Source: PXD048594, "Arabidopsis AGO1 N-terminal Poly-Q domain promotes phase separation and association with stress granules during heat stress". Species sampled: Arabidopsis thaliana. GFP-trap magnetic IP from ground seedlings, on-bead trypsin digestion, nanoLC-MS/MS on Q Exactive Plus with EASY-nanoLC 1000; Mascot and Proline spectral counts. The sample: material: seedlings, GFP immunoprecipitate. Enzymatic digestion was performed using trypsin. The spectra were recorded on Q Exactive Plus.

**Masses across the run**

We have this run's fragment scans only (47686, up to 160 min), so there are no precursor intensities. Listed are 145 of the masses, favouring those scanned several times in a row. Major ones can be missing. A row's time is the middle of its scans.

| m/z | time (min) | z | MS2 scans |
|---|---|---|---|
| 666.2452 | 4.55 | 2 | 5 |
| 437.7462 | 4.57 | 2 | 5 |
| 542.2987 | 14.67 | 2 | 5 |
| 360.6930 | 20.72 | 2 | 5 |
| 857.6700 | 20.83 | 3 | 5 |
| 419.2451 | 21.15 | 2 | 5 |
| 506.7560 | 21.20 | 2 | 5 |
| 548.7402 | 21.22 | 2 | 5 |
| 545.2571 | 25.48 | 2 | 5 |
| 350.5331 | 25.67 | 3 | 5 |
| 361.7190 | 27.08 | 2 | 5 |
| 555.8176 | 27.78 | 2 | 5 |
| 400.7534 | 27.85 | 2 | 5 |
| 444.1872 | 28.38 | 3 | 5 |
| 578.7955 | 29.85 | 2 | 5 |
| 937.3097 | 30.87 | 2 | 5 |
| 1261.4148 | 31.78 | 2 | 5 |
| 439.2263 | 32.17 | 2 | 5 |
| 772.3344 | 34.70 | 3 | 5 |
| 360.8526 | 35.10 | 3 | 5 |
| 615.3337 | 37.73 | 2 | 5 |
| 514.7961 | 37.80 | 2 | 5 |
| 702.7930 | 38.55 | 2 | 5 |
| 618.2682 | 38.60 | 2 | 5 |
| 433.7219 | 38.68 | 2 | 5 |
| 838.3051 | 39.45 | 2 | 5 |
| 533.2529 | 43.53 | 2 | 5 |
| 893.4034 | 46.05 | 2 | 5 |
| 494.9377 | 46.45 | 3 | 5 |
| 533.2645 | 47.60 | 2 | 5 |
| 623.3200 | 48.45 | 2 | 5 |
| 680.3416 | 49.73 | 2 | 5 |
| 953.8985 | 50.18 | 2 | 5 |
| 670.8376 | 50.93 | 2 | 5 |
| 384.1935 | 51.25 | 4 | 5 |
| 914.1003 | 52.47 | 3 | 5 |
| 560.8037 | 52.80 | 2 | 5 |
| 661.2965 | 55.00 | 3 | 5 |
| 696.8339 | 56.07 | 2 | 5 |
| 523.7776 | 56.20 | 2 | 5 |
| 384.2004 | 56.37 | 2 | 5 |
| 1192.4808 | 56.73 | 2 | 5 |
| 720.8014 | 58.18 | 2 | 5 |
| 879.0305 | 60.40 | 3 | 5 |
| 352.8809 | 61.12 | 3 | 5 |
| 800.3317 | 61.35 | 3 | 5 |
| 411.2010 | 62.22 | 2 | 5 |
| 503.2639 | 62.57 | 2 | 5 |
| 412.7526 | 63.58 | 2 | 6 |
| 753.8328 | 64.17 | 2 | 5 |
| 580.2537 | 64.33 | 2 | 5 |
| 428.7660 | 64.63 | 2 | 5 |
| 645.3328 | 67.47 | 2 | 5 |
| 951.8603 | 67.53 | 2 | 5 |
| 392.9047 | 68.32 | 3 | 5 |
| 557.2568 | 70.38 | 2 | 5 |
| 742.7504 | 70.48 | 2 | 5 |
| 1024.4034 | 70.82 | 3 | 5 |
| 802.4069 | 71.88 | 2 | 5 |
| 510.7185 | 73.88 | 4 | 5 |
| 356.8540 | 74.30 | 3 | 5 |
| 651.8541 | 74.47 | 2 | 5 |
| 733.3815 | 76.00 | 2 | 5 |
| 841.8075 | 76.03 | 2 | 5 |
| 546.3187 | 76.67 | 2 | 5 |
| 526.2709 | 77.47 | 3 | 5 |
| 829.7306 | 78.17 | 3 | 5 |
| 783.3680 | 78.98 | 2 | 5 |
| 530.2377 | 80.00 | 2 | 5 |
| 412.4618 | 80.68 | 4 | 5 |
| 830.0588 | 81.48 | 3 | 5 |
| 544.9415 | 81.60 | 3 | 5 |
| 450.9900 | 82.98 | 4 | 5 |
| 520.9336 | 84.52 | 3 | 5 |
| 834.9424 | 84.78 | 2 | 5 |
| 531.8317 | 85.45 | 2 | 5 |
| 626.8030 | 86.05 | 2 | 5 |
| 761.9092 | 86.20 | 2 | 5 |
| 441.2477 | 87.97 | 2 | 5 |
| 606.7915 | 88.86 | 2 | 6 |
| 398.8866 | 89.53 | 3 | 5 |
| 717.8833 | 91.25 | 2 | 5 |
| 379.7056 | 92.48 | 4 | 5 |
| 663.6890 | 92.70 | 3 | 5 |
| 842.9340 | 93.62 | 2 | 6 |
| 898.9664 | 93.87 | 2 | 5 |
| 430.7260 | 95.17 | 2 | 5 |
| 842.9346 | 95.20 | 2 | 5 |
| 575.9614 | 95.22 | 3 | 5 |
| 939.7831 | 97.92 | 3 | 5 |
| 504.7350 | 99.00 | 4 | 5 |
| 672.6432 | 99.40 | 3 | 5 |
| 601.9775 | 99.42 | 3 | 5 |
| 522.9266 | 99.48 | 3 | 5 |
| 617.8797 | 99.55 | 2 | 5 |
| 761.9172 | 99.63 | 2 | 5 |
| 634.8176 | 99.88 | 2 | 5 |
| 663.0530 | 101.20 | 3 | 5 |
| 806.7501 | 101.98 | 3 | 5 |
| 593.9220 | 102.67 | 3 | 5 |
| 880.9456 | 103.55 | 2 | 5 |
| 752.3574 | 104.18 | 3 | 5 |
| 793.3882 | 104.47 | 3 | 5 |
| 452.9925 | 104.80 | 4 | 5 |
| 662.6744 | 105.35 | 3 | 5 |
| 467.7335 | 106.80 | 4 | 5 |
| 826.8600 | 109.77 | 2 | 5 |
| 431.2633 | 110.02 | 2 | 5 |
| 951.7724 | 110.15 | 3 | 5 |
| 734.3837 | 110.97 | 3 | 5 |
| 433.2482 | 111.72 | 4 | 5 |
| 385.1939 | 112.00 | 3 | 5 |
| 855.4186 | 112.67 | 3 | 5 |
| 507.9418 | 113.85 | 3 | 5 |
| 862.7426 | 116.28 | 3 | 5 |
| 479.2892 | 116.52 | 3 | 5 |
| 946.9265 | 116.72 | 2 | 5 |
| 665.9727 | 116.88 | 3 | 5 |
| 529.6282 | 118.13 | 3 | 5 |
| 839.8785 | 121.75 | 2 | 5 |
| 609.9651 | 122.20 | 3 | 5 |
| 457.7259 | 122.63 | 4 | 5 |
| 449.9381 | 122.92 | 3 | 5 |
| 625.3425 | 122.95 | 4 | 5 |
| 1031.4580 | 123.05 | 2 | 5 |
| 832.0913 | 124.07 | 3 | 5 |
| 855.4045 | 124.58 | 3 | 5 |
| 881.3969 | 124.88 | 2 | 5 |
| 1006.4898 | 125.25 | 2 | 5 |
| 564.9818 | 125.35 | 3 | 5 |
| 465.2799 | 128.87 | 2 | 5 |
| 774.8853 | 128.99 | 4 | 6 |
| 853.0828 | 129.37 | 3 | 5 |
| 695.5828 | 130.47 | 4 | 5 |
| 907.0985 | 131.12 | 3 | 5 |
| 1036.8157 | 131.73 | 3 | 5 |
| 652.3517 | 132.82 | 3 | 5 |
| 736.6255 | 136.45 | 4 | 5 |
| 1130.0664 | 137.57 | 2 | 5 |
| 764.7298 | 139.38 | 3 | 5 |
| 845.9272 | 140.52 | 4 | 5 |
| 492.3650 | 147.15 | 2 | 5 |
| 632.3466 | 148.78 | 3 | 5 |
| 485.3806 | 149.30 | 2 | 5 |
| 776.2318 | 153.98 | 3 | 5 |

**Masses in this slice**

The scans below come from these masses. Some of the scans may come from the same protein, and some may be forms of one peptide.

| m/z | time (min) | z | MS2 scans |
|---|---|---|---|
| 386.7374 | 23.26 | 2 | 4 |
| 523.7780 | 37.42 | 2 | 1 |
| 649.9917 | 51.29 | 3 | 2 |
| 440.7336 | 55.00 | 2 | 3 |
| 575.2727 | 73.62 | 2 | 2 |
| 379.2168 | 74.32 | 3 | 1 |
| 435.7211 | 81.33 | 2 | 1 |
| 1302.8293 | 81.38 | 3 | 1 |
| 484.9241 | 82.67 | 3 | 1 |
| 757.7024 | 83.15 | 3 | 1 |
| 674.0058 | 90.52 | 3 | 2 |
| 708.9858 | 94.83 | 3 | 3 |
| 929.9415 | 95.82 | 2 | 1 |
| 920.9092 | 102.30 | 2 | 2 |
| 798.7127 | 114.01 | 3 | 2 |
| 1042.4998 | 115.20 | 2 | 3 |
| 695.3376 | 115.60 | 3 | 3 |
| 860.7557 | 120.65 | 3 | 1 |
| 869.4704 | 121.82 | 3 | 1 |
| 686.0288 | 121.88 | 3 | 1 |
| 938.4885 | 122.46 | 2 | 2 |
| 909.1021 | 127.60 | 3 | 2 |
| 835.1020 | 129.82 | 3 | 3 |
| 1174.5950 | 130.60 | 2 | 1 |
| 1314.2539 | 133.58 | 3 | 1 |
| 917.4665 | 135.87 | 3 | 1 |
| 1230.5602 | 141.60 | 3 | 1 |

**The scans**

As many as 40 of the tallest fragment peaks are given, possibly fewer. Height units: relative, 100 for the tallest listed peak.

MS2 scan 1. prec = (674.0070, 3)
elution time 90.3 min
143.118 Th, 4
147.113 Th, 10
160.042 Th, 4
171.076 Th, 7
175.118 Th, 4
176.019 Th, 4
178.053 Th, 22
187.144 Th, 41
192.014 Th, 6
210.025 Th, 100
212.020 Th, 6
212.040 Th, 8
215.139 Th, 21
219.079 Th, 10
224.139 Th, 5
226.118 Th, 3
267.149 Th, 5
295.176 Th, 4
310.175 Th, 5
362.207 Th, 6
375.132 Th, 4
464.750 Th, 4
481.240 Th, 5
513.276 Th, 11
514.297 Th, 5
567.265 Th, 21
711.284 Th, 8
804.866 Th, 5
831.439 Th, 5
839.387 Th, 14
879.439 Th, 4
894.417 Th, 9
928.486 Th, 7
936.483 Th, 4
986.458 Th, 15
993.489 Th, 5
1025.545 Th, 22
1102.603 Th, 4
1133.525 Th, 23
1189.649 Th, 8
Peak identities: 147.113 -> y1+ +K | 1102.603 -> y10+ | 1189.649 -> y11+ +S | 375.132 -> b3+ +DMQ | 514.297 -> y9-H2O++ | 219.079 -> a2+
Sequence: DMQTAGNISGNLETIKAEK - possible, 60%
Another precursor seems to contribute: TIFFKDDGNYK, 2+, precursor 674.33. Ions: 215.139 -> b2+ | 310.175 -> y2+ | 362.207 -> b3+ | 481.240 -> y4+ | 839.387 -> y7+ | 986.458 -> y8+ | 1133.525 -> y9+

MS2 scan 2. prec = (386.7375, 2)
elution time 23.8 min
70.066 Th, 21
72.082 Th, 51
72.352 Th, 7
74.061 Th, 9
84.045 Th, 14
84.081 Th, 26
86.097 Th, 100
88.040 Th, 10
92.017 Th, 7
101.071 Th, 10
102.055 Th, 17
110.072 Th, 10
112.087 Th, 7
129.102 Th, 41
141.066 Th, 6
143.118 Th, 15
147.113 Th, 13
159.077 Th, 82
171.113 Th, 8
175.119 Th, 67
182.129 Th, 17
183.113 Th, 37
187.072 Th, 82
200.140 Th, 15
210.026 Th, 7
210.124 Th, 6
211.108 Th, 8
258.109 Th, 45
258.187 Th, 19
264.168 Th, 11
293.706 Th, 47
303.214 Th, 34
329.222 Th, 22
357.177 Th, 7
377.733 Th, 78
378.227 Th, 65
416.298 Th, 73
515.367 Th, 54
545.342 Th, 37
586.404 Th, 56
Peak identities: 175.119 -> y1+ +R | 303.214 -> y2+ +K | 416.298 -> y3+ +L | 515.367 -> y4+ +V | 258.187 -> y4++ | 586.404 -> y5+ +A | 293.706 -> y5++ | 329.222 -> y6++ +A | 187.072 -> b2+ +DA | 258.109 -> b3+ +A | 357.177 -> b4+ +V | 88.040 -> a1+ | 159.077 -> a2+ | 377.733 -> precursor-H2O++ | 378.227 -> precursor-NH3++ | 143.118 -> internal-AV-CO | 171.113 -> internal-AV | 72.082 -> V immonium | 84.081 -> K-NH3 immonium | 86.097 -> L/I immonium | 112.087 -> R-NH3 immonium
Sequence: DAAVLKR - confident, 99%

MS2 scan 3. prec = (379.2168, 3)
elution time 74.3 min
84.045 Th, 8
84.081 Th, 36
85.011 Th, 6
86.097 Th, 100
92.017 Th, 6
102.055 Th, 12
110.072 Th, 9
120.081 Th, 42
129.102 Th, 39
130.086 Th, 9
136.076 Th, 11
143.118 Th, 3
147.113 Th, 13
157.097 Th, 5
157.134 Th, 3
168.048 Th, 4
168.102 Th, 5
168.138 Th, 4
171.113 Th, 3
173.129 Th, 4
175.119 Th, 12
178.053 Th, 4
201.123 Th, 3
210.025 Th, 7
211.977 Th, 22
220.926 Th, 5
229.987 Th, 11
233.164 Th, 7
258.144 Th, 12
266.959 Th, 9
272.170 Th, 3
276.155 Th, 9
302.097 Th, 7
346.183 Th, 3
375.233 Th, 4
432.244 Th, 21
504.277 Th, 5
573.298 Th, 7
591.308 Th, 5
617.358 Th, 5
Peak identities: 147.113 -> y1+ +K | 276.155 -> y2+ +E | 432.244 -> y4+ +GV | 375.233 -> b3+ +KFV | 504.277 -> b4+ +E | 591.308 -> b5+ +S | 129.102 -> y1-H2O+ | 130.086 -> y1-NH3+ | 258.144 -> y2-H2O+ | 573.298 -> b5-H2O+ | 143.118 -> internal-LG-CO | 157.097 -> internal-GV | 171.113 -> internal-LG | 173.129 -> internal-SL-CO | 201.123 -> internal-SL | 84.045 -> E-H2O immonium | 84.081 -> K-NH3 immonium | 86.097 -> L/I immonium | 102.055 -> E immonium | 120.081 -> F immonium
Sequence: KFVESLGVEK - confident, 99%

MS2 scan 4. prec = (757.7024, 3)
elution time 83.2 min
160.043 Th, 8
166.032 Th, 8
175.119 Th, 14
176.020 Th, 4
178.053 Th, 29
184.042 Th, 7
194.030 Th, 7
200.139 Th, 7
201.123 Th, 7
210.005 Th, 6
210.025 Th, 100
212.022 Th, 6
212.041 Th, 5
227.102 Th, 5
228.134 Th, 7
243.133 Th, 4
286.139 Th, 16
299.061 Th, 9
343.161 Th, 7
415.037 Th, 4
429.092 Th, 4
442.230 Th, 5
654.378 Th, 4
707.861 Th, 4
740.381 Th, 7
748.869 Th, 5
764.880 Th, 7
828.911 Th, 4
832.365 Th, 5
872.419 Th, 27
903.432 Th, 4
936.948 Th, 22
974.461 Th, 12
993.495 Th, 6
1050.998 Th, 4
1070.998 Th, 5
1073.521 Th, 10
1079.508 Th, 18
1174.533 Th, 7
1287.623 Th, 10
Peak identities: 175.119 -> y1+ +R | 707.861 -> y12++ | 764.880 -> y13++ +N | 828.911 -> y14++ +Q | 872.419 -> y15++ +S | 936.948 -> y16++ +E | 993.495 -> y17++ +L | 1050.998 -> y18++ +D | 1079.508 -> y19++ +G | 286.139 -> b3+ +IGD | 343.161 -> y6-NH3++ | 1070.998 -> y19-NH3++
Sequence: IGDLESQNQELARDNDAINR - probable, 90%
Another precursor seems to contribute: NIDVVADNDEAIAR, 2+, precursor 757.88. Ions: 228.134 -> b2+ | 442.230 -> b4+ | 974.461 -> y9+ | 1073.521 -> y10+ | 1287.623 -> y12+

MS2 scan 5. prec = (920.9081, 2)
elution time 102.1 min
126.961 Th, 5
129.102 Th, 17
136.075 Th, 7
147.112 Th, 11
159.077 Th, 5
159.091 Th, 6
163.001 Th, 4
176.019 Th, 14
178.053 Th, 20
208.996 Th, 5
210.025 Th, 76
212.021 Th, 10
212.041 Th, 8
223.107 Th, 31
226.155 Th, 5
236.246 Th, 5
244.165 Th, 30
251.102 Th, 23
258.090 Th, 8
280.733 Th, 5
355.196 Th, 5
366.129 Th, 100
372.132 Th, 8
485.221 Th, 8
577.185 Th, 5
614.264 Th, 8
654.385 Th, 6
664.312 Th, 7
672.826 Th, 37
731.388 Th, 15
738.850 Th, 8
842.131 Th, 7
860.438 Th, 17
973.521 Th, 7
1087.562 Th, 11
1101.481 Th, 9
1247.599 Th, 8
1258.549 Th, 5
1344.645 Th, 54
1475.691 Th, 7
Peak identities: 147.112 -> y1+ +K | 244.165 -> y2+ +P | 731.388 -> y7+ | 860.438 -> y8+ +E | 973.521 -> y9+ +I | 1087.562 -> y10+ +N | 1247.599 -> y11+ +C[Carbamidomethyl] | 1344.645 -> y12+ +P | 672.826 -> y12++ | 1475.691 -> y13+ +M | 251.102 -> b2+ +SY | 366.129 -> b3+ +D | 129.102 -> y1-H2O+ | 226.155 -> y2-H2O+ | 355.196 -> y3-H2O+ | 664.312 -> y12-NH3++ | 223.107 -> a2+ | 159.077 -> internal-SA | 258.090 -> internal-PC[Carbamidomethyl] | 372.132 -> internal-PC[Carbamidomethyl]N | 614.264 -> internal-PC[Carbamidomethyl]NIE | 136.075 -> Y immonium
Sequence: SYDMPC[Carbamidomethyl]NIESASLEPK - confident, 99%

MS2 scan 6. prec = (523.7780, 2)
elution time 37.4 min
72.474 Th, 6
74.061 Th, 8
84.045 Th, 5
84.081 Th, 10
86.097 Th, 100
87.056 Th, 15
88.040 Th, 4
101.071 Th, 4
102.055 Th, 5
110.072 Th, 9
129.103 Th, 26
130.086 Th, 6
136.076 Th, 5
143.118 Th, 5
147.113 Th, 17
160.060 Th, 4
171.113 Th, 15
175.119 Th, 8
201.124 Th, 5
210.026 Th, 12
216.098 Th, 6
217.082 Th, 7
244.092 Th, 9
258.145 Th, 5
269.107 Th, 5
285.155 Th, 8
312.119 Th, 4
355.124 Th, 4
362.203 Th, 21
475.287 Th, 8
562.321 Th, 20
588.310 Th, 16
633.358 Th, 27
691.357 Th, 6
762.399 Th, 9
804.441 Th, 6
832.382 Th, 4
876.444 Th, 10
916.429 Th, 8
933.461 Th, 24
Peak identities: 147.113 -> y1+ +K | 362.203 -> y3+ +SQ | 475.287 -> y4+ +I | 562.321 -> y5+ +S | 633.358 -> y6+ +A | 762.399 -> y7+ +E | 876.444 -> y8+ +N | 933.461 -> y9+ +G | 171.113 -> b2+ +LG | 285.155 -> b3+ +N | 129.103 -> y1-H2O+ | 130.086 -> y1-NH3+ | 258.145 -> y2-NH3+ | 916.429 -> y9-NH3+ | 143.118 -> a2+ | 201.124 -> internal-SI | 216.098 -> internal-SQ | 244.092 -> internal-NE | 84.045 -> E-H2O immonium | 84.081 -> K-NH3 immonium | 86.097 -> L/I immonium | 87.056 -> N immonium | 101.071 -> Q immonium | 102.055 -> E immonium
Sequence: LGNEASISQK - confident, 99%

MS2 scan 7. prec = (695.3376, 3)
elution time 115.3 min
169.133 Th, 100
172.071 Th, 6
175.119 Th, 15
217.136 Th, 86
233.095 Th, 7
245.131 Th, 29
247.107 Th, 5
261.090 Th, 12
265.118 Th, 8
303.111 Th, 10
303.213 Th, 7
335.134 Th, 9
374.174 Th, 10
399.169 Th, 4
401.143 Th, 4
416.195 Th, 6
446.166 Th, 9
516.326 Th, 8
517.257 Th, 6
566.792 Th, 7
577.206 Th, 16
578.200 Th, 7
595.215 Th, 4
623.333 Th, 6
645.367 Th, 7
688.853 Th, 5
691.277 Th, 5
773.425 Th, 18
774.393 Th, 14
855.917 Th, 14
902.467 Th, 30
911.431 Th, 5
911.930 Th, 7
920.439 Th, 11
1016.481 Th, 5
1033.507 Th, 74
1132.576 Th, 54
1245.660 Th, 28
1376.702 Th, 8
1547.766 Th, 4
Peak identities: 175.119 -> y1+ +R | 303.213 -> y2+ +K | 516.326 -> y4+ +NV | 645.367 -> y5+ +E | 773.425 -> y6+ +Q | 902.467 -> y7+ +E | 1033.507 -> y8+ +M | 517.257 -> y8++ | 1132.576 -> y9+ +V | 566.792 -> y9++ | 1245.660 -> y10+ +L | 623.333 -> y10++ | 1376.702 -> y11+ +M | 688.853 -> y11++ | 1547.766 -> y13+ +GN | 774.393 -> y13++ | 855.917 -> y14++ +Y | 920.439 -> y15++ +E | 245.131 -> b2+ +LM | 374.174 -> b3+ +E | 1016.481 -> y8-NH3+ | 911.431 -> y15-H2O++ | 911.930 -> y15-NH3++ | 691.277 -> b6-NH3+ | 217.136 -> a2+ | 172.071 -> internal-GN | 233.095 -> internal-ME-CO | 261.090 -> internal-ME | 303.111 -> internal-GNM | 335.134 -> internal-YGN | 416.195 -> internal-GNML
Sequence: LMEYGNMLVMEQENVKR - confident, 99%

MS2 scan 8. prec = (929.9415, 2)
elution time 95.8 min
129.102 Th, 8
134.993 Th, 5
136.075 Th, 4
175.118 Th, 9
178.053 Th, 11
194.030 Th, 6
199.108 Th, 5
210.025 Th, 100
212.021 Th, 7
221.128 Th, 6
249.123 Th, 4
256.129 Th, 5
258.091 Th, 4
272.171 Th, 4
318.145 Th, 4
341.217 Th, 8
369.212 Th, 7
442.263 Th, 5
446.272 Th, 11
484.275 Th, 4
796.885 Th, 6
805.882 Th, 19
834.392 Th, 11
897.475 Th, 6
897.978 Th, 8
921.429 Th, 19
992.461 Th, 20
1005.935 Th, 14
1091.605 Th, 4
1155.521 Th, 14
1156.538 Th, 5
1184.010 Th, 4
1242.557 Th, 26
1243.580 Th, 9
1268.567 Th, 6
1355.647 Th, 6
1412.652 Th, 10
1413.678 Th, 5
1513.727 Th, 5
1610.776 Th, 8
Peak identities: 175.118 -> y1+ +R | 446.272 -> y4+ +GTI | 834.392 -> y8+ | 921.429 -> y9+ +S | 992.461 -> y10+ +A | 1155.521 -> y11+ +Y | 1242.557 -> y12+ +S | 1355.647 -> y13+ +L | 1412.652 -> y14+ +G | 1513.727 -> y15+ +T | 1610.776 -> y16+ +P | 805.882 -> y16++ | 249.123 -> b2+ +FT | 796.885 -> y16-H2O++ | 221.128 -> a2+ | 199.108 -> internal-TP | 256.129 -> internal-PTG | 369.212 -> internal-PTGL | 136.075 -> Y immonium
Sequence: FTPTGLSYASGSEDGTIR - confident, 99%

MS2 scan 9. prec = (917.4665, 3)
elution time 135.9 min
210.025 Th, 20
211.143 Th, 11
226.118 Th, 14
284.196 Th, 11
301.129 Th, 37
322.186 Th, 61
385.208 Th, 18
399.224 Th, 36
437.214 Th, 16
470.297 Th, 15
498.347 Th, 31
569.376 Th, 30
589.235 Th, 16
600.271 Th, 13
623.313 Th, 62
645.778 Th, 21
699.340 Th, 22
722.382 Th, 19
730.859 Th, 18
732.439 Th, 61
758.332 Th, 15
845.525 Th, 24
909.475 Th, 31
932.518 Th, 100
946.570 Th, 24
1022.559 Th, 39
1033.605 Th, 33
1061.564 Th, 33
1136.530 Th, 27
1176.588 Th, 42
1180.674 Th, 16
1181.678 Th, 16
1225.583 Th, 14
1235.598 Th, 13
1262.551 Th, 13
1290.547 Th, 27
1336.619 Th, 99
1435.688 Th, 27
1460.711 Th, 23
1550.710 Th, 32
Peak identities: 569.376 -> y5+ | 732.439 -> y6+ +Y | 845.525 -> y7+ +L | 946.570 -> y8+ +T | 1033.605 -> y9+ +S | 1180.674 -> y10+ +F | 600.271 -> b5+ | 699.340 -> b6+ +V | 909.475 -> b8+ +PI | 1022.559 -> b9+ +I | 1181.678 -> y10+ iso1
Sequence: EENARVPIIC[Carbamidomethyl]TGN[Deamidated]DFSTLYAPLIR - likely, 70% / EENARVPIIC[Carbamidomethyl]TGNDFSTLYAPLIR picked at isotope +1 - unlikely, 15%

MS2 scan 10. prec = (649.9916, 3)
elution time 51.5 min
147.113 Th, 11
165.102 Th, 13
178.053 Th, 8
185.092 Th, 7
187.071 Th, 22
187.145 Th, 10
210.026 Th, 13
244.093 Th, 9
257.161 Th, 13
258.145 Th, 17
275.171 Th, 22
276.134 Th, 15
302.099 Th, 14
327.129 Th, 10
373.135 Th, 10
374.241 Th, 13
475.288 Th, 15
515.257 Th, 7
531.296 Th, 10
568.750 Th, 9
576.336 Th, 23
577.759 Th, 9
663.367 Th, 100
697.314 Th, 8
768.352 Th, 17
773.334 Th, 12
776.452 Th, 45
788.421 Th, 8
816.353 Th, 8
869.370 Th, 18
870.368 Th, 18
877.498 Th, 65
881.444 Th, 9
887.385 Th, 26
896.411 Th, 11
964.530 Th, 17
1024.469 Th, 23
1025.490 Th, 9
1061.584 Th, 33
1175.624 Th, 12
Peak identities: 147.113 -> y1+ +K | 275.171 -> y2+ +Q | 374.241 -> y3+ +V | 475.288 -> y4+ +T | 576.336 -> y5+ +T | 663.367 -> y6+ +S | 776.452 -> y7+ +I | 877.498 -> y8+ +T | 964.530 -> y9+ +S | 1061.584 -> y10+ +P | 531.296 -> y10++ | 1175.624 -> y11+ +N | 788.421 -> y15++ | 187.071 -> b2+ +AN[Deamidated] | 244.093 -> b3+ +G | 373.135 -> b4+ +E | 887.385 -> b9+ | 257.161 -> y2-H2O+ | 258.145 -> y2-NH3+ | 869.370 -> b9-H2O+ | 577.759 -> b12-H2O++ | 185.092 -> internal-PS | 302.099 -> internal-N[Deamidated]GE | 870.368 -> b9-H2O+ iso1
Sequence: AN[Deamidated]GENSAKNPSTISTTVQK - probable, 95%

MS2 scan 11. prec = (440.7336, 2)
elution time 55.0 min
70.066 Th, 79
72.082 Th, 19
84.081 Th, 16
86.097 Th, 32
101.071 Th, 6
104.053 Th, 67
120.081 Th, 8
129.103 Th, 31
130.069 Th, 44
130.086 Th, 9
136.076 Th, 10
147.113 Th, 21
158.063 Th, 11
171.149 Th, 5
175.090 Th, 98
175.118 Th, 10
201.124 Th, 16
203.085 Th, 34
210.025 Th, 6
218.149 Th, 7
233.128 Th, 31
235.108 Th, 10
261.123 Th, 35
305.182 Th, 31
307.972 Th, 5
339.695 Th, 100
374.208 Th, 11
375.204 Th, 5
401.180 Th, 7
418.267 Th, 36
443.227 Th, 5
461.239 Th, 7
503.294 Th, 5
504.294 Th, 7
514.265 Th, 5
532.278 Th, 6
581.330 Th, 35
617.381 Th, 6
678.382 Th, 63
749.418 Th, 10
Peak identities: 147.113 -> y1+ +K | 218.149 -> y2+ +A | 305.182 -> y3+ +S | 418.267 -> y4+ +I | 581.330 -> y5+ +Y | 678.382 -> y6+ +P | 339.695 -> y6++ | 749.418 -> y7+ +A | 203.085 -> b2+ +MA | 129.103 -> y1-H2O+ | 130.086 -> y1-NH3+ | 201.124 -> y2-NH3+ | 175.090 -> a2+ | 233.128 -> internal-PY-CO | 261.123 -> internal-PY | 374.208 -> internal-PYI | 461.239 -> internal-PYIS | 532.278 -> internal-PYISA | 70.066 -> P immonium | 84.081 -> K-NH3 immonium | 86.097 -> L/I immonium | 104.053 -> M immonium | 136.076 -> Y immonium
Sequence: MAPYISAK - confident, 99%

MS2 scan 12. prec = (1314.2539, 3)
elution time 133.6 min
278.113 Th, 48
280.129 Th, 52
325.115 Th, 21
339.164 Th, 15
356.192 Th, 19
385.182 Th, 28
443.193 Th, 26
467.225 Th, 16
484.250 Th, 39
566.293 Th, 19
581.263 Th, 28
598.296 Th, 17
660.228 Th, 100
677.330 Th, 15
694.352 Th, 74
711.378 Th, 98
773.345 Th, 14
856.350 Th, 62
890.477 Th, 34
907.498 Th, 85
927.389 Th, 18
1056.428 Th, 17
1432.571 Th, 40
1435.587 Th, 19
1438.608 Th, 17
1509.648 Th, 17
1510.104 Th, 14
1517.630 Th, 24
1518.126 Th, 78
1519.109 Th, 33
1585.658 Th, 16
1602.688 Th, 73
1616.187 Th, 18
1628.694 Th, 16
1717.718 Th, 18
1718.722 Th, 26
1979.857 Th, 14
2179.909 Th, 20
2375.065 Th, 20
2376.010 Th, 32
Peak identities: 280.129 -> y2+ +NF | 443.193 -> y3+ +Y | 1602.688 -> y14+ | 1717.718 -> y15+ +D | 1517.630 -> y27++ | 385.182 -> b4+ | 484.250 -> b5+ +V | 598.296 -> b6+ +N | 711.378 -> b7+ +L | 907.498 -> b9+ +PV | 1585.658 -> y14-NH3+ | 467.225 -> b5-NH3+ | 581.263 -> b6-NH3+ | 694.352 -> b7-NH3+ | 890.477 -> b9-NH3+ | 278.113 -> internal-YN | 356.192 -> internal-QQV | 660.228 -> internal-PEGC[Carbamidomethyl]TD | 1518.126 -> y27++ iso1 | 1718.722 -> y15+ iso1
Sequence: GAQQVNLPVPEGC[Carbamidomethyl]TDPVAENFDPTARSDDGTC[Carbamidomethyl]VYNF - probable, 90%

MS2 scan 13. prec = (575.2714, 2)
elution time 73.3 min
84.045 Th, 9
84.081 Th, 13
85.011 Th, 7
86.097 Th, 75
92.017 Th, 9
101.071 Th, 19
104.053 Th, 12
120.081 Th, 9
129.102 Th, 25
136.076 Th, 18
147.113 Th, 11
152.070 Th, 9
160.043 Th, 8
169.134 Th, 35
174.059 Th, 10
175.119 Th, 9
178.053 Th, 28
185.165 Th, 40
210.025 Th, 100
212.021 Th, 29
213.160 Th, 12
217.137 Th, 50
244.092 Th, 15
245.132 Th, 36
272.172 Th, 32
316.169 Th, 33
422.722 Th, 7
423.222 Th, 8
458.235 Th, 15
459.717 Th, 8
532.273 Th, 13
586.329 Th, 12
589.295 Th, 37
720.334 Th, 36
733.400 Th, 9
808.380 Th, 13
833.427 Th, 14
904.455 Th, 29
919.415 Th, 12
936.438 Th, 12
Peak identities: 175.119 -> y1+ +R | 272.172 -> y2+ +P | 458.235 -> y4+ +GE | 586.329 -> y5+ +K | 733.400 -> y6+ +F | 174.059 -> b1+ +[Acetyl]-M | 422.722 -> y7-NH3++ | 84.045 -> E-H2O immonium | 84.081 -> K-NH3 immonium | 101.071 -> Q immonium | 104.053 -> M immonium | 120.081 -> F immonium
Sequence: [Acetyl]-MDQFKGEPR - probable, 90%
Another precursor seems to contribute: IMAIMGPSGSGK, 2+, precursor 574.80. Ions: 147.113 -> y1+ | 245.132 -> b2+ | 316.169 -> b3+ | 532.273 -> y6+ | 589.295 -> y7+ | 720.334 -> y8+ | 904.455 -> y10+

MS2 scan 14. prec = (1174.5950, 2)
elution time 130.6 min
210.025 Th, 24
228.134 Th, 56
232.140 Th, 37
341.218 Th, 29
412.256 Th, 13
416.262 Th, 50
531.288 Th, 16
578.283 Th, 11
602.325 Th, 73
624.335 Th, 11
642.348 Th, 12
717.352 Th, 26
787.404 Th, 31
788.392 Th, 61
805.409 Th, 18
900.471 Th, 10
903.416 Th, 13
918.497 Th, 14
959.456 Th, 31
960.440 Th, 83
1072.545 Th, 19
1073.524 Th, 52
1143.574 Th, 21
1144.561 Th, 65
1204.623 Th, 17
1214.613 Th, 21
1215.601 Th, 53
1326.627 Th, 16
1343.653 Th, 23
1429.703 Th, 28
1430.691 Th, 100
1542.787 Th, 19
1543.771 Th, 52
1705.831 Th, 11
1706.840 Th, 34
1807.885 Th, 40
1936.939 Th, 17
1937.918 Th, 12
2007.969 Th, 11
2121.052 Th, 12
Peak identities: 232.140 -> y2+ +GR | 416.262 -> y4+ +AI | 531.288 -> y5+ +D | 602.325 -> y6+ +A | 717.352 -> y7+ +N[Deamidated] | 788.392 -> y8+ +A | 903.416 -> y9+ +D | 960.440 -> y10+ +G | 1073.524 -> y11+ +L | 1144.561 -> y12+ +A | 1215.601 -> y13+ +A | 1343.653 -> y14+ +Q | 1430.691 -> y15+ +S | 1543.771 -> y16+ +L | 1706.840 -> y17+ +Y | 1807.885 -> y18+ +T | 1936.939 -> y19+ +E | 2007.969 -> y20+ +A | 2121.052 -> y21+ +L | 228.134 -> b2+ +VQ | 341.218 -> b3+ +L | 412.256 -> b4+ +A | 642.348 -> b6+ +ET | 805.409 -> b7+ +Y | 918.497 -> b8+ +L | 1204.623 -> b11+ +SQA | 1326.627 -> y14-NH3+ | 624.335 -> b6-H2O+ | 787.404 -> b7-H2O+ | 1542.787 -> b15-H2O+
Sequence: VQLAETYLSQAALGDAN[Deamidated]ADAIGR - confident, 99%

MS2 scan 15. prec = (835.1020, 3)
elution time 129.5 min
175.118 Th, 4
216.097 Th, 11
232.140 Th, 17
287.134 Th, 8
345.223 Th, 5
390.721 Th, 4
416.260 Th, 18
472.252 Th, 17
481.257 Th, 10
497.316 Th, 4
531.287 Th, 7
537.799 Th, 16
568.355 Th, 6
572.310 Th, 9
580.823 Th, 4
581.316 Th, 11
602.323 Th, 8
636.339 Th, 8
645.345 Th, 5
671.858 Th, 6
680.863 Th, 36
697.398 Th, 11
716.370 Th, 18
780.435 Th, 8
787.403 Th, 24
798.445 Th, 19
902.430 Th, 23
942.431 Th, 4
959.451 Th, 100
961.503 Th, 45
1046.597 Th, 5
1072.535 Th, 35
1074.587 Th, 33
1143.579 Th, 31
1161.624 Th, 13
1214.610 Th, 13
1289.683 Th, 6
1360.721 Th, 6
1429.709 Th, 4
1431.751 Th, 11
Compared with scan 14, the neutral mass is about 155.11 Da heavier. Shared peaks include that scan's y2+, y4+, y5+ and y6+.
Peak identities: 175.118 -> y1+ +R | 232.140 -> y2+ +G | 345.223 -> y3+ +I | 416.260 -> y4+ +A | 531.287 -> y5+ +D | 602.323 -> y6+ +A | 716.370 -> y7+ +N | 787.403 -> y8+ +A | 902.430 -> y9+ +D | 959.451 -> y10+ +G | 1072.535 -> y11+ +L | 1143.579 -> y12+ +A | 1214.610 -> y13+ +A | 1429.709 -> y15+ +SQ | 497.316 -> b4+ | 568.355 -> b5+ +A | 697.398 -> b6+ +E | 798.445 -> b7+ +T | 961.503 -> b8+ +Y | 481.257 -> b8++ | 1074.587 -> b9+ +L | 537.799 -> b9++ | 1161.624 -> b10+ +S | 581.316 -> b10++ | 1289.683 -> b11+ +Q | 645.345 -> b11++ | 1360.721 -> b12+ +A | 680.863 -> b12++ | 1431.751 -> b13+ +A | 942.431 -> y10-NH3+ | 780.435 -> b7-H2O+ | 390.721 -> b7-H2O++ | 472.252 -> b8-H2O++ | 572.310 -> b10-H2O++ | 636.339 -> b11-H2O++ | 671.858 -> b12-H2O++ | 1046.597 -> a9+ | 216.097 -> internal-SQ | 287.134 -> internal-SQA
Sequence: RVQLAETYLSQAALGDANADAIGR - confident, 99%

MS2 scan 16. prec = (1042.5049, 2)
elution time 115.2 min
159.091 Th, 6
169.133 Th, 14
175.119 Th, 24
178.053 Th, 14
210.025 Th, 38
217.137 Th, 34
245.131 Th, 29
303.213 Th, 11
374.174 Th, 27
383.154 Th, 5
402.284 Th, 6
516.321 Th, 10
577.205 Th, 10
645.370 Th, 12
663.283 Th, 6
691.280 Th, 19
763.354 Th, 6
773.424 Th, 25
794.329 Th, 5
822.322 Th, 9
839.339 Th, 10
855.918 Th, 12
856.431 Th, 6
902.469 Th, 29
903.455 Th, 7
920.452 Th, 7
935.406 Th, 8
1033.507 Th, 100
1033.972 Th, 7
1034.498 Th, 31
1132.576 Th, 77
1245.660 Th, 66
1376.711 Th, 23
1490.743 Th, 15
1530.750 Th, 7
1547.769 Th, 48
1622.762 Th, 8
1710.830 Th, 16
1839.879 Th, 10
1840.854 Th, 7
Same neutral mass as scan 7, at another charge and at about the same time. Shared peaks include that scan's y6+, y7+, y8+, y9+, y10+, y11+, y13+ and y14++.
Peak identities: 175.119 -> y1+ +R | 303.213 -> y2+ +K | 402.284 -> y3+ +V | 516.321 -> y4+ +N | 645.370 -> y5+ +E | 773.424 -> y6+ +Q | 902.469 -> y7+ +E | 1033.507 -> y8+ +M | 1132.576 -> y9+ +V | 1245.660 -> y10+ +L | 1376.711 -> y11+ +M | 1490.743 -> y12+ +N | 1547.769 -> y13+ +G | 1710.830 -> y14+ +Y | 855.918 -> y14++ | 1839.879 -> y15+ +E | 245.131 -> b2+ +LM | 374.174 -> b3+ +E | 839.339 -> b7+ | 1530.750 -> y13-NH3+ | 691.280 -> b6-NH3+ | 822.322 -> b7-NH3+ | 935.406 -> b8-NH3+ | 217.137 -> a2+
Sequence: LMEYGNMLVMEQENVKR - confident, 99%

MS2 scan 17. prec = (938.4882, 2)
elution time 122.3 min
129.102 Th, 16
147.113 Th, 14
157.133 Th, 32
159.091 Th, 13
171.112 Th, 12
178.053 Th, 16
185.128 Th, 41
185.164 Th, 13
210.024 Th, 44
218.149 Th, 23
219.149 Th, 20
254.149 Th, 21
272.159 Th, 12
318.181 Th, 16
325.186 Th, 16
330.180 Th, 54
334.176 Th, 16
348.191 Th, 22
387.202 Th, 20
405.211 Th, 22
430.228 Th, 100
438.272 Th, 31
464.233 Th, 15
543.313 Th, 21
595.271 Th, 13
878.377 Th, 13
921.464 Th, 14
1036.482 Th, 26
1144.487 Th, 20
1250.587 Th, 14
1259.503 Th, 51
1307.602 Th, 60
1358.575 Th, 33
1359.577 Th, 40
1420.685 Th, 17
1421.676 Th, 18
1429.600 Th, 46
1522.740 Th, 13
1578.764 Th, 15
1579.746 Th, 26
Peak identities: 147.113 -> y1+ +K | 218.149 -> y2+ +A | 430.228 -> y4+ +PD | 543.313 -> y5+ +L | 921.464 -> y8+ +SYQ | 1036.482 -> y9+ +D | 1250.587 -> y11+ +DV | 1307.602 -> y12+ +G | 1420.685 -> y13+ +I | 1578.764 -> y15+ +GT | 185.128 -> b2+ +AI | 129.102 -> y1-H2O+ | 438.272 -> b5-H2O+ | 157.133 -> a2+ | 254.149 -> internal-IGT-H2O | 272.159 -> internal-IGT | 405.211 -> internal-YQL | 1421.676 -> y13+ iso1
Sequence: AIIGTIGDVDSYQLPDAK - confident, 99%
Another precursor seems to contribute: LSFVAVDYEQEMETSK, 2+, precursor 938.44. Ions: 348.191 -> b3+ | 464.233 -> y4+ | 595.271 -> y5+ | 1259.503 -> y10+ | 1358.575 -> y11+

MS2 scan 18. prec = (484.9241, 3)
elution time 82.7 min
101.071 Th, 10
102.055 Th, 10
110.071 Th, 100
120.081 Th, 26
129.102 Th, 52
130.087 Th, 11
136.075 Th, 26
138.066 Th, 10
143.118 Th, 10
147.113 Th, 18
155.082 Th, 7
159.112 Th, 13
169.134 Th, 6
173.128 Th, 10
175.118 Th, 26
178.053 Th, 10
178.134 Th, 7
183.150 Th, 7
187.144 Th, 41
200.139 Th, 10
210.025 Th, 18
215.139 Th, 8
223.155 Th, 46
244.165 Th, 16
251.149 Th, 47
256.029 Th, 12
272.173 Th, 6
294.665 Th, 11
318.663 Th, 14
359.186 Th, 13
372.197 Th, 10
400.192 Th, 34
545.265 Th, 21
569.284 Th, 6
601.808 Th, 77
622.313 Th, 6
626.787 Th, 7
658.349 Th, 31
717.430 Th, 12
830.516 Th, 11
Peak identities: 175.118 -> y1+ +R | 294.665 -> y4++ +ERQ | 359.186 -> y5++ +E | 545.265 -> y9++ | 601.808 -> y10++ +L | 658.349 -> y11++ +L | 251.149 -> b2+ +HL | 223.155 -> a2+ | 101.071 -> Q immonium | 102.055 -> E immonium | 110.071 -> H immonium
Sequence: HLLGVTDEERQR - confident, 99%

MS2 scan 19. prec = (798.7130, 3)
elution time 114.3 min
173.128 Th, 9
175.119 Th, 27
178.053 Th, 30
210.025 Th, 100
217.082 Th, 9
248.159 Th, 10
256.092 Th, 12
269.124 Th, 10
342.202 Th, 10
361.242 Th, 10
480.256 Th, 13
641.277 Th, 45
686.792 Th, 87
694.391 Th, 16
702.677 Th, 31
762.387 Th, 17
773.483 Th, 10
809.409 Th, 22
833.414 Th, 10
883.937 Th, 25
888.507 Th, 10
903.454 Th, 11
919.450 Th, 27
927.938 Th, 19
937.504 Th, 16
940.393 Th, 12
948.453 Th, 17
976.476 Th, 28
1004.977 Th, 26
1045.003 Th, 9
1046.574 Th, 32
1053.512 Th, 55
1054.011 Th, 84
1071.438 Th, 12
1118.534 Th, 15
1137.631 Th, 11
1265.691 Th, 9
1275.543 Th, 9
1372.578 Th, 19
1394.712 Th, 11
Peak identities: 175.119 -> y1+ +R | 480.256 -> y4+ +AAY | 694.391 -> y6+ +TL | 809.409 -> y7+ +D | 937.504 -> y8+ +K | 1137.631 -> y10+ +SL | 1265.691 -> y11+ +Q | 1394.712 -> y12+ +E | 762.387 -> y13++ +E | 883.937 -> y15++ +NE | 919.450 -> y16++ +A | 976.476 -> y17++ +N | 1004.977 -> y18++ +G | 1053.512 -> y19++ +P | 702.677 -> y19+++ | 1045.003 -> y19-NH3++ | 269.124 -> internal-NPG | 1054.011 -> y19++ iso1
Sequence: SSNPGNANEEEQSLKDTLAAYR - confident, 99%

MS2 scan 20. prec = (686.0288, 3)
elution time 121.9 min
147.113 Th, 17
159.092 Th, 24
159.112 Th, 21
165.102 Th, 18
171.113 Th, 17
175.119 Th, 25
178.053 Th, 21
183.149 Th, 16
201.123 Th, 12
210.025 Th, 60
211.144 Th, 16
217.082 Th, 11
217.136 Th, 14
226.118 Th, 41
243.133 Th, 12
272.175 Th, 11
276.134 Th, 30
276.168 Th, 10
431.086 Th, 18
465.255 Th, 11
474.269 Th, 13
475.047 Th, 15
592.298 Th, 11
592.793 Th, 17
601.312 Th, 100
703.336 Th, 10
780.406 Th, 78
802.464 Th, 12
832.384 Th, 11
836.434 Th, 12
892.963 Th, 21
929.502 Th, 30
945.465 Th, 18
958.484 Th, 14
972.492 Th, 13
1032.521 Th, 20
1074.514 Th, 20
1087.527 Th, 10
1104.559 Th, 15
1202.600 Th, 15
Peak identities: 175.119 -> y1+ +R | 474.269 -> y4+ +EVA | 703.336 -> y6+ +ND | 832.384 -> y7+ +E | 945.465 -> y8+ +L | 1074.514 -> y9+ +E | 1202.600 -> y10+ +K | 780.406 -> y13++ +PLF | 892.963 -> y15++ +PQ | 171.113 -> b2+ +IG | 592.793 -> y10-H2O++
Sequence: IGTPQPLFKELENDEVAR - confident, 99%

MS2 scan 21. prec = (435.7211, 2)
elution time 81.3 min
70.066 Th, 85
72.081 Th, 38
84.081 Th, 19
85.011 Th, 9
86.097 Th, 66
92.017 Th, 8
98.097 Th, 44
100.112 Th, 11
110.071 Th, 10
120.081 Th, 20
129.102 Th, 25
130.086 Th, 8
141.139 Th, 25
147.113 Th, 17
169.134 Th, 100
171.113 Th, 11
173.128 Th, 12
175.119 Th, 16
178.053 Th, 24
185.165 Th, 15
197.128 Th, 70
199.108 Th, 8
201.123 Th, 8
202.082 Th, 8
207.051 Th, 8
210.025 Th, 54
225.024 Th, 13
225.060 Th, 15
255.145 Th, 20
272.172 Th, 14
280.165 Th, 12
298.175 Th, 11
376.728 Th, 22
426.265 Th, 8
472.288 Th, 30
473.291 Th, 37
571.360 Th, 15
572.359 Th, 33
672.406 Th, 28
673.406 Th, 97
Peak identities: 147.113 -> y1+ +K | 202.082 -> b2+ +SN | 129.102 -> y1-H2O+ | 130.086 -> y1-NH3+ | 72.081 -> V immonium | 84.081 -> K-NH3 immonium | 120.081 -> F immonium
Sequence: SNFFEVK - probable, 90%

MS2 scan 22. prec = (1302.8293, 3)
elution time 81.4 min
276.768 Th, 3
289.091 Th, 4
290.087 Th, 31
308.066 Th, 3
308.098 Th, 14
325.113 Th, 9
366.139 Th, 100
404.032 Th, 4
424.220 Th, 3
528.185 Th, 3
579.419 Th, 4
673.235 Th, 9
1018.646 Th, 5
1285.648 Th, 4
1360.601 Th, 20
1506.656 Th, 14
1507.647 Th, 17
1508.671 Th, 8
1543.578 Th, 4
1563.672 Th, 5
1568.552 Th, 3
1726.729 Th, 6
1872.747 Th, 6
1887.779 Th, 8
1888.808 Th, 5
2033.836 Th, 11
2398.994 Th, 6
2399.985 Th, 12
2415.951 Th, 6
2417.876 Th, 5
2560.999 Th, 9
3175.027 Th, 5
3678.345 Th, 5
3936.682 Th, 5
Peak identities: nothing assigned
Sequence: unidentified

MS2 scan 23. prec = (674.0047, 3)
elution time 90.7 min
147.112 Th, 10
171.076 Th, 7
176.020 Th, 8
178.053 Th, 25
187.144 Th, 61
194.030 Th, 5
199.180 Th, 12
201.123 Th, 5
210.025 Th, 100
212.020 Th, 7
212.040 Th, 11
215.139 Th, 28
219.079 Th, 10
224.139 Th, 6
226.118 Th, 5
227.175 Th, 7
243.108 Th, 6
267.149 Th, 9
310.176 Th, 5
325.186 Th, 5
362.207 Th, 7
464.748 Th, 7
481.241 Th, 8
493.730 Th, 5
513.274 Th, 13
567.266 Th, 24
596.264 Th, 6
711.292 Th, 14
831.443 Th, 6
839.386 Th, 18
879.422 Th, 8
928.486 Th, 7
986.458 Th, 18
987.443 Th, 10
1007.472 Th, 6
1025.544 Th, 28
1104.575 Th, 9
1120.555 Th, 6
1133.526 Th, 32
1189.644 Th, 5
Peak identities: 147.112 -> y1+ +K | 1189.644 -> y11+ | 219.079 -> a2+
Sequence: DMQTAGNISGNLETIKAEK - possible, 60%
Another precursor seems to contribute: TIFFKDDGNYK, 2+, precursor 674.33. Ions: 215.139 -> b2+ | 310.176 -> y2+ | 362.207 -> b3+ | 481.241 -> y4+ | 596.264 -> y5+ | 711.292 -> y6+ | 839.386 -> y7+ | 986.458 -> y8+ | 1133.526 -> y9+

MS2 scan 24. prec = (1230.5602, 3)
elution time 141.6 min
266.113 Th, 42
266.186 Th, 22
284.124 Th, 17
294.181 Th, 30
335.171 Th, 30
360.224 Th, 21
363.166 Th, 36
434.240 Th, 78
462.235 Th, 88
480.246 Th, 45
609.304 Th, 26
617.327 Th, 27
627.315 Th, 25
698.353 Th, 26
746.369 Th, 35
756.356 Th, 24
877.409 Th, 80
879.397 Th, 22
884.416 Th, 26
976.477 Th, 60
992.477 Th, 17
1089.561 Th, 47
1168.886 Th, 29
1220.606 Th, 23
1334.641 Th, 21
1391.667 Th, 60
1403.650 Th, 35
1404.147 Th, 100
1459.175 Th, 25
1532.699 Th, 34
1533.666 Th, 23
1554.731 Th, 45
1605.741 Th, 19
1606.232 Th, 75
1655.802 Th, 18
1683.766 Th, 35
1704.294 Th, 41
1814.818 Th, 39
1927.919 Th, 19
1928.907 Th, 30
Peak identities: 360.224 -> y3+ +NVK | 617.327 -> y5+ +QE | 746.369 -> y6+ +E | 877.409 -> y7+ +M | 976.477 -> y8+ +V | 1089.561 -> y9+ +L | 1220.606 -> y10+ +M | 1334.641 -> y11+ +N | 1391.667 -> y12+ +G | 1554.731 -> y13+ +Y | 1683.766 -> y14+ +E | 1814.818 -> y15+ +M | 1403.650 -> y23++ | 1605.741 -> y26++ +FEQ | 284.124 -> b3+ +EGP | 480.246 -> b5+ +PV | 627.315 -> b6+ +F | 756.356 -> b7+ +E | 884.416 -> b8+ +Q | 266.113 -> b3-H2O+ | 363.166 -> b4-H2O+ | 462.235 -> b5-H2O+ | 609.304 -> b6-H2O+ | 294.181 -> internal-PPV | 698.353 -> internal-PPVFEQ | 1404.147 -> y23++ iso1
Sequence: EGPPVFEQPEMTYEKLMEYGNMLVMEQENVK - probable, 90%

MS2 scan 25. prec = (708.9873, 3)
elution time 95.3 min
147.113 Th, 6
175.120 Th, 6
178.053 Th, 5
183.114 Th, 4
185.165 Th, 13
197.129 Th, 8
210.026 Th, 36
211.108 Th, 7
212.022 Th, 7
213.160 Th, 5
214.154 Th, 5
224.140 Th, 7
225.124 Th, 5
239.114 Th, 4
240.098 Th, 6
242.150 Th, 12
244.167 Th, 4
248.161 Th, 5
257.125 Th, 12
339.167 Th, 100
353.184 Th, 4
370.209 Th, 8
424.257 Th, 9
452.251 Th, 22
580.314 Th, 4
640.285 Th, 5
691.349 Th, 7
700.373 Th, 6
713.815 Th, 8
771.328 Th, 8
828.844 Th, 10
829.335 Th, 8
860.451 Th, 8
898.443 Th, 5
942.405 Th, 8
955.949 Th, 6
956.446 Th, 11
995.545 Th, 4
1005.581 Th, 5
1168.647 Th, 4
Peak identities: 175.120 -> y1+ +R | 640.285 -> y12++ | 713.815 -> y13++ +F | 771.328 -> y14++ +D | 828.844 -> y15++ +D | 942.405 -> y17++ +NL | 242.150 -> b2+ +QL | 224.140 -> b2-H2O+ | 225.124 -> b2-NH3+ | 339.167 -> b3-NH3+ | 452.251 -> b4-NH3+ | 214.154 -> a2+
Sequence: QLNLDDFSEGDDSAESARR - probable, 90%

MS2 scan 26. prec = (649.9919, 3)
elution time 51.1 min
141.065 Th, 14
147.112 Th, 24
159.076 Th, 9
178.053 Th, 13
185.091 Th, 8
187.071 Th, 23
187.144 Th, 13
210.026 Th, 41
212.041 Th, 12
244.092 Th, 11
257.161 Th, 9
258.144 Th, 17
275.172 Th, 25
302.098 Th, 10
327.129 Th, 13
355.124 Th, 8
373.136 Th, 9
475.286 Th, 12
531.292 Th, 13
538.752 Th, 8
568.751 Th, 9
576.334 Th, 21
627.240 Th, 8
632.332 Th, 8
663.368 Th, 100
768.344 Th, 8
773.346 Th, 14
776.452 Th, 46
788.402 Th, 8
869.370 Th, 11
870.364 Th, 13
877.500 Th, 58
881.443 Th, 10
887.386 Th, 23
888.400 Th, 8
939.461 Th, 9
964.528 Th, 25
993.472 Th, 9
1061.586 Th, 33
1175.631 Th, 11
The same precursor as scan 10 and at about the same time. Recurring here: scan 10's y5+, y6+, y7+, y8+, y9+, y10+, y10++ and y11+.
Peak identities: 147.112 -> y1+ +K | 275.172 -> y2+ +Q | 475.286 -> y4+ +TV | 576.334 -> y5+ +T | 663.368 -> y6+ +S | 776.452 -> y7+ +I | 877.500 -> y8+ +T | 964.528 -> y9+ +S | 1061.586 -> y10+ +P | 531.292 -> y10++ | 1175.631 -> y11+ +N | 881.443 -> y17++ | 187.071 -> b2+ +AN[Deamidated] | 244.092 -> b3+ +G | 373.136 -> b4+ +E | 773.346 -> b8+ | 887.386 -> b9+ +N | 257.161 -> y2-H2O+ | 258.144 -> y2-NH3+ | 355.124 -> b4-H2O+ | 627.240 -> b7-H2O+ | 869.370 -> b9-H2O+ | 870.364 -> b9-NH3+ | 159.076 -> a2+ | 185.091 -> internal-PS | 302.098 -> internal-N[Deamidated]GE
Sequence: AN[Deamidated]GENSAKNPSTISTTVQK - confident, 98%

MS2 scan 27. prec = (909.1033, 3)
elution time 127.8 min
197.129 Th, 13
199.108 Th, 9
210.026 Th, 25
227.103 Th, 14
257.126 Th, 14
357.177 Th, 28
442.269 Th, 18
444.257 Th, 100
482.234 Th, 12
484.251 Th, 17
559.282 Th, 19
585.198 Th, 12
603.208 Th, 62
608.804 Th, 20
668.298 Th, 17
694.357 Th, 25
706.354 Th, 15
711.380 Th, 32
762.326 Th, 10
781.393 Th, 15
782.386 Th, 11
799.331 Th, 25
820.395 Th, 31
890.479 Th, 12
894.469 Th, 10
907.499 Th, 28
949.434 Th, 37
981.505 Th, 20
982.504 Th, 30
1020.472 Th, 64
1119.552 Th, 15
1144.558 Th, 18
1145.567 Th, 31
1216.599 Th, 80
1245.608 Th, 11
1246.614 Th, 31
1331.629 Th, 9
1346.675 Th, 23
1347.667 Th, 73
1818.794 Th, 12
Compared with scan 12, this peptide measures about 1215.45 Da lighter. Recurring here: scan 12's b5+, b7+ and b9+.
Peak identities: 444.257 -> y4+ | 559.282 -> y5+ +D | 706.354 -> y6+ +F | 820.395 -> y7+ +N | 949.434 -> y8+ +E | 1020.472 -> y9+ +A | 1119.552 -> y10+ +V | 1216.599 -> y11+ +P | 608.804 -> y11++ | 1331.629 -> y12+ +D | 1818.794 -> y17+ | 257.126 -> b3+ +GAQ | 484.251 -> b5+ +QV | 711.380 -> b7+ +NL | 907.499 -> b9+ +PV | 694.357 -> b7-NH3+ | 890.479 -> b9-NH3+ | 197.129 -> internal-PV | 199.108 -> internal-PT | 227.103 -> internal-PE | 603.208 -> internal-PEGCTD
Sequence: GAQQVNLPVPEGCTDPVAENFDPTAR - confident, 99%

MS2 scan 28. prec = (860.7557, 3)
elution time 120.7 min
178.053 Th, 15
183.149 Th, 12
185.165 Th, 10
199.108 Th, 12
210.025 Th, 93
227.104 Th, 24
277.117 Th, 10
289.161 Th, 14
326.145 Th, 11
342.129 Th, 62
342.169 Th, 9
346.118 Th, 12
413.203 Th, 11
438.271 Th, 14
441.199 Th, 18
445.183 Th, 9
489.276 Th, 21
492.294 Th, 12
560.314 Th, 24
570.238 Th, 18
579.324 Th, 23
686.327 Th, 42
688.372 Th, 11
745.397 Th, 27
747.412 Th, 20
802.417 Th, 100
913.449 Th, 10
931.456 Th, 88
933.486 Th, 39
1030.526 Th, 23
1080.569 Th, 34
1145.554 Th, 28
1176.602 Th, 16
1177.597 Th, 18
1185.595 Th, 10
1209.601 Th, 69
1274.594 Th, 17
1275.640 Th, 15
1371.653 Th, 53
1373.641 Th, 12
Peak identities: 289.161 -> y2+ +NR | 489.276 -> y4+ +TV | 560.314 -> y5+ +A | 688.372 -> y6+ +Q | 745.397 -> y7+ +G | 802.417 -> y8+ +G | 931.456 -> y9+ +E | 1030.526 -> y10+ +V | 1145.554 -> y11+ +D | 1274.594 -> y12+ +E | 1371.653 -> y13+ +P | 686.327 -> y13++ | 492.294 -> b5+ | 579.324 -> b6+ +S | 747.412 -> b8+ +PA | 933.486 -> b9+ +W | 1080.569 -> b10+ +F | 1209.601 -> b11+ +E | 913.449 -> y9-H2O+ | 199.108 -> internal-EP-CO | 227.104 -> internal-EP | 277.117 -> internal-FE | 342.129 -> internal-PED | 441.199 -> internal-PEDV | 570.238 -> internal-PEDVE
Sequence: IGIAHSPAWFEPEDVEGGQATVNR - confident, 99%

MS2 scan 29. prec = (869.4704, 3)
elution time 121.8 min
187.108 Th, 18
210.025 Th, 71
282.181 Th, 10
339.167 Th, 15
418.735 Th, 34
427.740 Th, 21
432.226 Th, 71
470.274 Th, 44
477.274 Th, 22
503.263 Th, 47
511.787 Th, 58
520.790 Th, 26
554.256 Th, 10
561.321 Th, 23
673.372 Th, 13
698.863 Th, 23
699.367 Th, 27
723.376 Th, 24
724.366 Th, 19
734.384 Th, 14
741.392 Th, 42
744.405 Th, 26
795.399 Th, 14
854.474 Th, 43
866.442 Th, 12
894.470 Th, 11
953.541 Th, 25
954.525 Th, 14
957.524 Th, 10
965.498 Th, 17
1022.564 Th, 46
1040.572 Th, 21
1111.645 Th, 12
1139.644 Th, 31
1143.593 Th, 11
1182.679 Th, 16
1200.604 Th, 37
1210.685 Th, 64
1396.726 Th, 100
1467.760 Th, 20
Peak identities: 432.226 -> y4+ | 503.263 -> y5+ +A | 673.372 -> y7+ +AV | 744.405 -> y8+ +A | 957.524 -> y10+ +NV | 1143.593 -> y12+ +GE | 1200.604 -> y13+ +G | 1396.726 -> y15+ +PV | 698.863 -> y15++ | 1467.760 -> y16+ +A | 734.384 -> y16++ | 470.274 -> b4+ | 741.392 -> b7+ +PSS | 854.474 -> b8+ +I | 427.740 -> b8++ | 953.541 -> b9+ +V | 477.274 -> b9++ | 1040.572 -> b10+ +S | 520.790 -> b10++ | 1139.644 -> b11+ +V | 1210.685 -> b12+ +A | 723.376 -> b7-H2O+ | 724.366 -> b7-NH3+ | 418.735 -> b8-H2O++ | 1022.564 -> b10-H2O+ | 511.787 -> b10-H2O++ | 561.321 -> b11-H2O++ | 1111.645 -> a11+ | 1182.679 -> a12+ | 187.108 -> internal-VS | 554.256 -> internal-PVGGEN | 699.367 -> y15++ iso1
Sequence: RVVDPSSIVSVAPVGGENVAAVAPGMK - confident, 99%

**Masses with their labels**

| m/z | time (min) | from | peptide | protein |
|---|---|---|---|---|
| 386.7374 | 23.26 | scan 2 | DAAVLKR | rps2 |
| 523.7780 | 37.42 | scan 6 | LGNEASISQK | DGR1 |
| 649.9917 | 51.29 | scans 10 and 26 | AN[Deamidated]GENSAKNPSTISTTVQK | NAI2 |
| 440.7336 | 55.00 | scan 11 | MAPYISAK | rps2 |
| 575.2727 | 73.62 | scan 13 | [Acetyl]-MDQFKGEPR | APM1 |
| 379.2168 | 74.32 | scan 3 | KFVESLGVEK | RCA |
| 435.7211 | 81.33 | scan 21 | SNFFEVK | PREP1 (or a close relative) |
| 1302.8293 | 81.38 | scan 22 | not assigned | - |
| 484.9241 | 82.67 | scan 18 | HLLGVTDEERQR | PREP1 |
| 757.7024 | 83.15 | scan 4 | IGDLESQNQELARDNDAINR | PMD2 |
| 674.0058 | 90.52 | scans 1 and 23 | DMQTAGNISGNLETIKAEK (uncertain) | CAMTA5, if the peptide is right |
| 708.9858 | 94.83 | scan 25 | QLNLDDFSEGDDSAESARR | NAI2 |
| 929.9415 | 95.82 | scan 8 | FTPTGLSYASGSEDGTIR | Serine-threonine kinase receptor-associated protein (Q9SSS7) |
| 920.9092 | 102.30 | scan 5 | SYDMPC[Carbamidomethyl]NIESASLEPK | Serine-threonine kinase receptor-associated protein (Q9SSS7) |
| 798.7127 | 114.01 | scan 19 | SSNPGNANEEEQSLKDTLAAYR | CAMTA5 |
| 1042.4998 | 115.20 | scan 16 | LMEYGNMLVMEQENVKR | RCA |
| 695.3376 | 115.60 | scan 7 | LMEYGNMLVMEQENVKR | RCA |
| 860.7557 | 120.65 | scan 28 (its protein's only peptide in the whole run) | IGIAHSPAWFEPEDVEGGQATVNR | BGLU19 (rests on one peptide) |
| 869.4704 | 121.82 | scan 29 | RVVDPSSIVSVAPVGGENVAAVAPGMK | H15 domain-containing protein (A0A5S9XER3) |
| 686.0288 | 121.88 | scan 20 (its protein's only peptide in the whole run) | IGTPQPLFKELENDEVAR | At4g13780 (rests on one peptide) |
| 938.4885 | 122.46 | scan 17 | AIIGTIGDVDSYQLPDAK | PREP1 (or a close relative) |
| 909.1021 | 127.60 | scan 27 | GAQQVNLPVPEGCTDPVAENFDPTAR | RCA |
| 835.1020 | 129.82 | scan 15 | RVQLAETYLSQAALGDANADAIGR | RCA |
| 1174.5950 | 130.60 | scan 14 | VQLAETYLSQAALGDAN[Deamidated]ADAIGR | RCA |
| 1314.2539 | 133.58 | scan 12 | GAQQVNLPVPEGC[Carbamidomethyl]TDPVAENFDPTARSDDGTC[Carbamidomethyl]VYNF | RCA |
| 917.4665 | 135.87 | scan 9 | EENARVPIIC[Carbamidomethyl]TGN[Deamidated]DFSTLYAPLIR (uncertain) | RCA |
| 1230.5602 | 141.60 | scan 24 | EGPPVFEQPEMTYEKLMEYGNMLVMEQENVK | RCA |

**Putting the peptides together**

- Scans 2 and 11: 2 peptides of Small ribosomal subunit protein uS2c (rps2, P56797). These scans cover residues 31-38 and 137-143 of its 236 residues.
- Scans 3, 7, 9, 12, 14, 15, 16, 24 and 27: 8 peptides of Ribulose bisphosphate carboxylase/oxygenase activase, chloroplastic (RCA, P10896). These scans cover residues 273-296, 359-368, 378-432 and 439-474 of its 474 residues.
- Scans 5 and 8: 2 peptides of Serine-threonine kinase receptor-associated protein (At1g52730, Q9SSS7). These scans cover residues 223-238 and 278-295 of its 343 residues.
- Scans 10, 25 and 26: 2 peptides of TSA1-like protein (NAI2, Q9LSB4). These scans cover residues 360-378 and 468-486 of its 772 residues.
- Scans 17, 18 and 21: 3 peptides of Presequence protease 1, chloroplastic/mitochondrial (PREP1, Q9LJL3). These scans cover residues 989-1006, 1014-1025 and 1071-1077 of its 1080 residues. 2 of the peptides could also come from a close relative.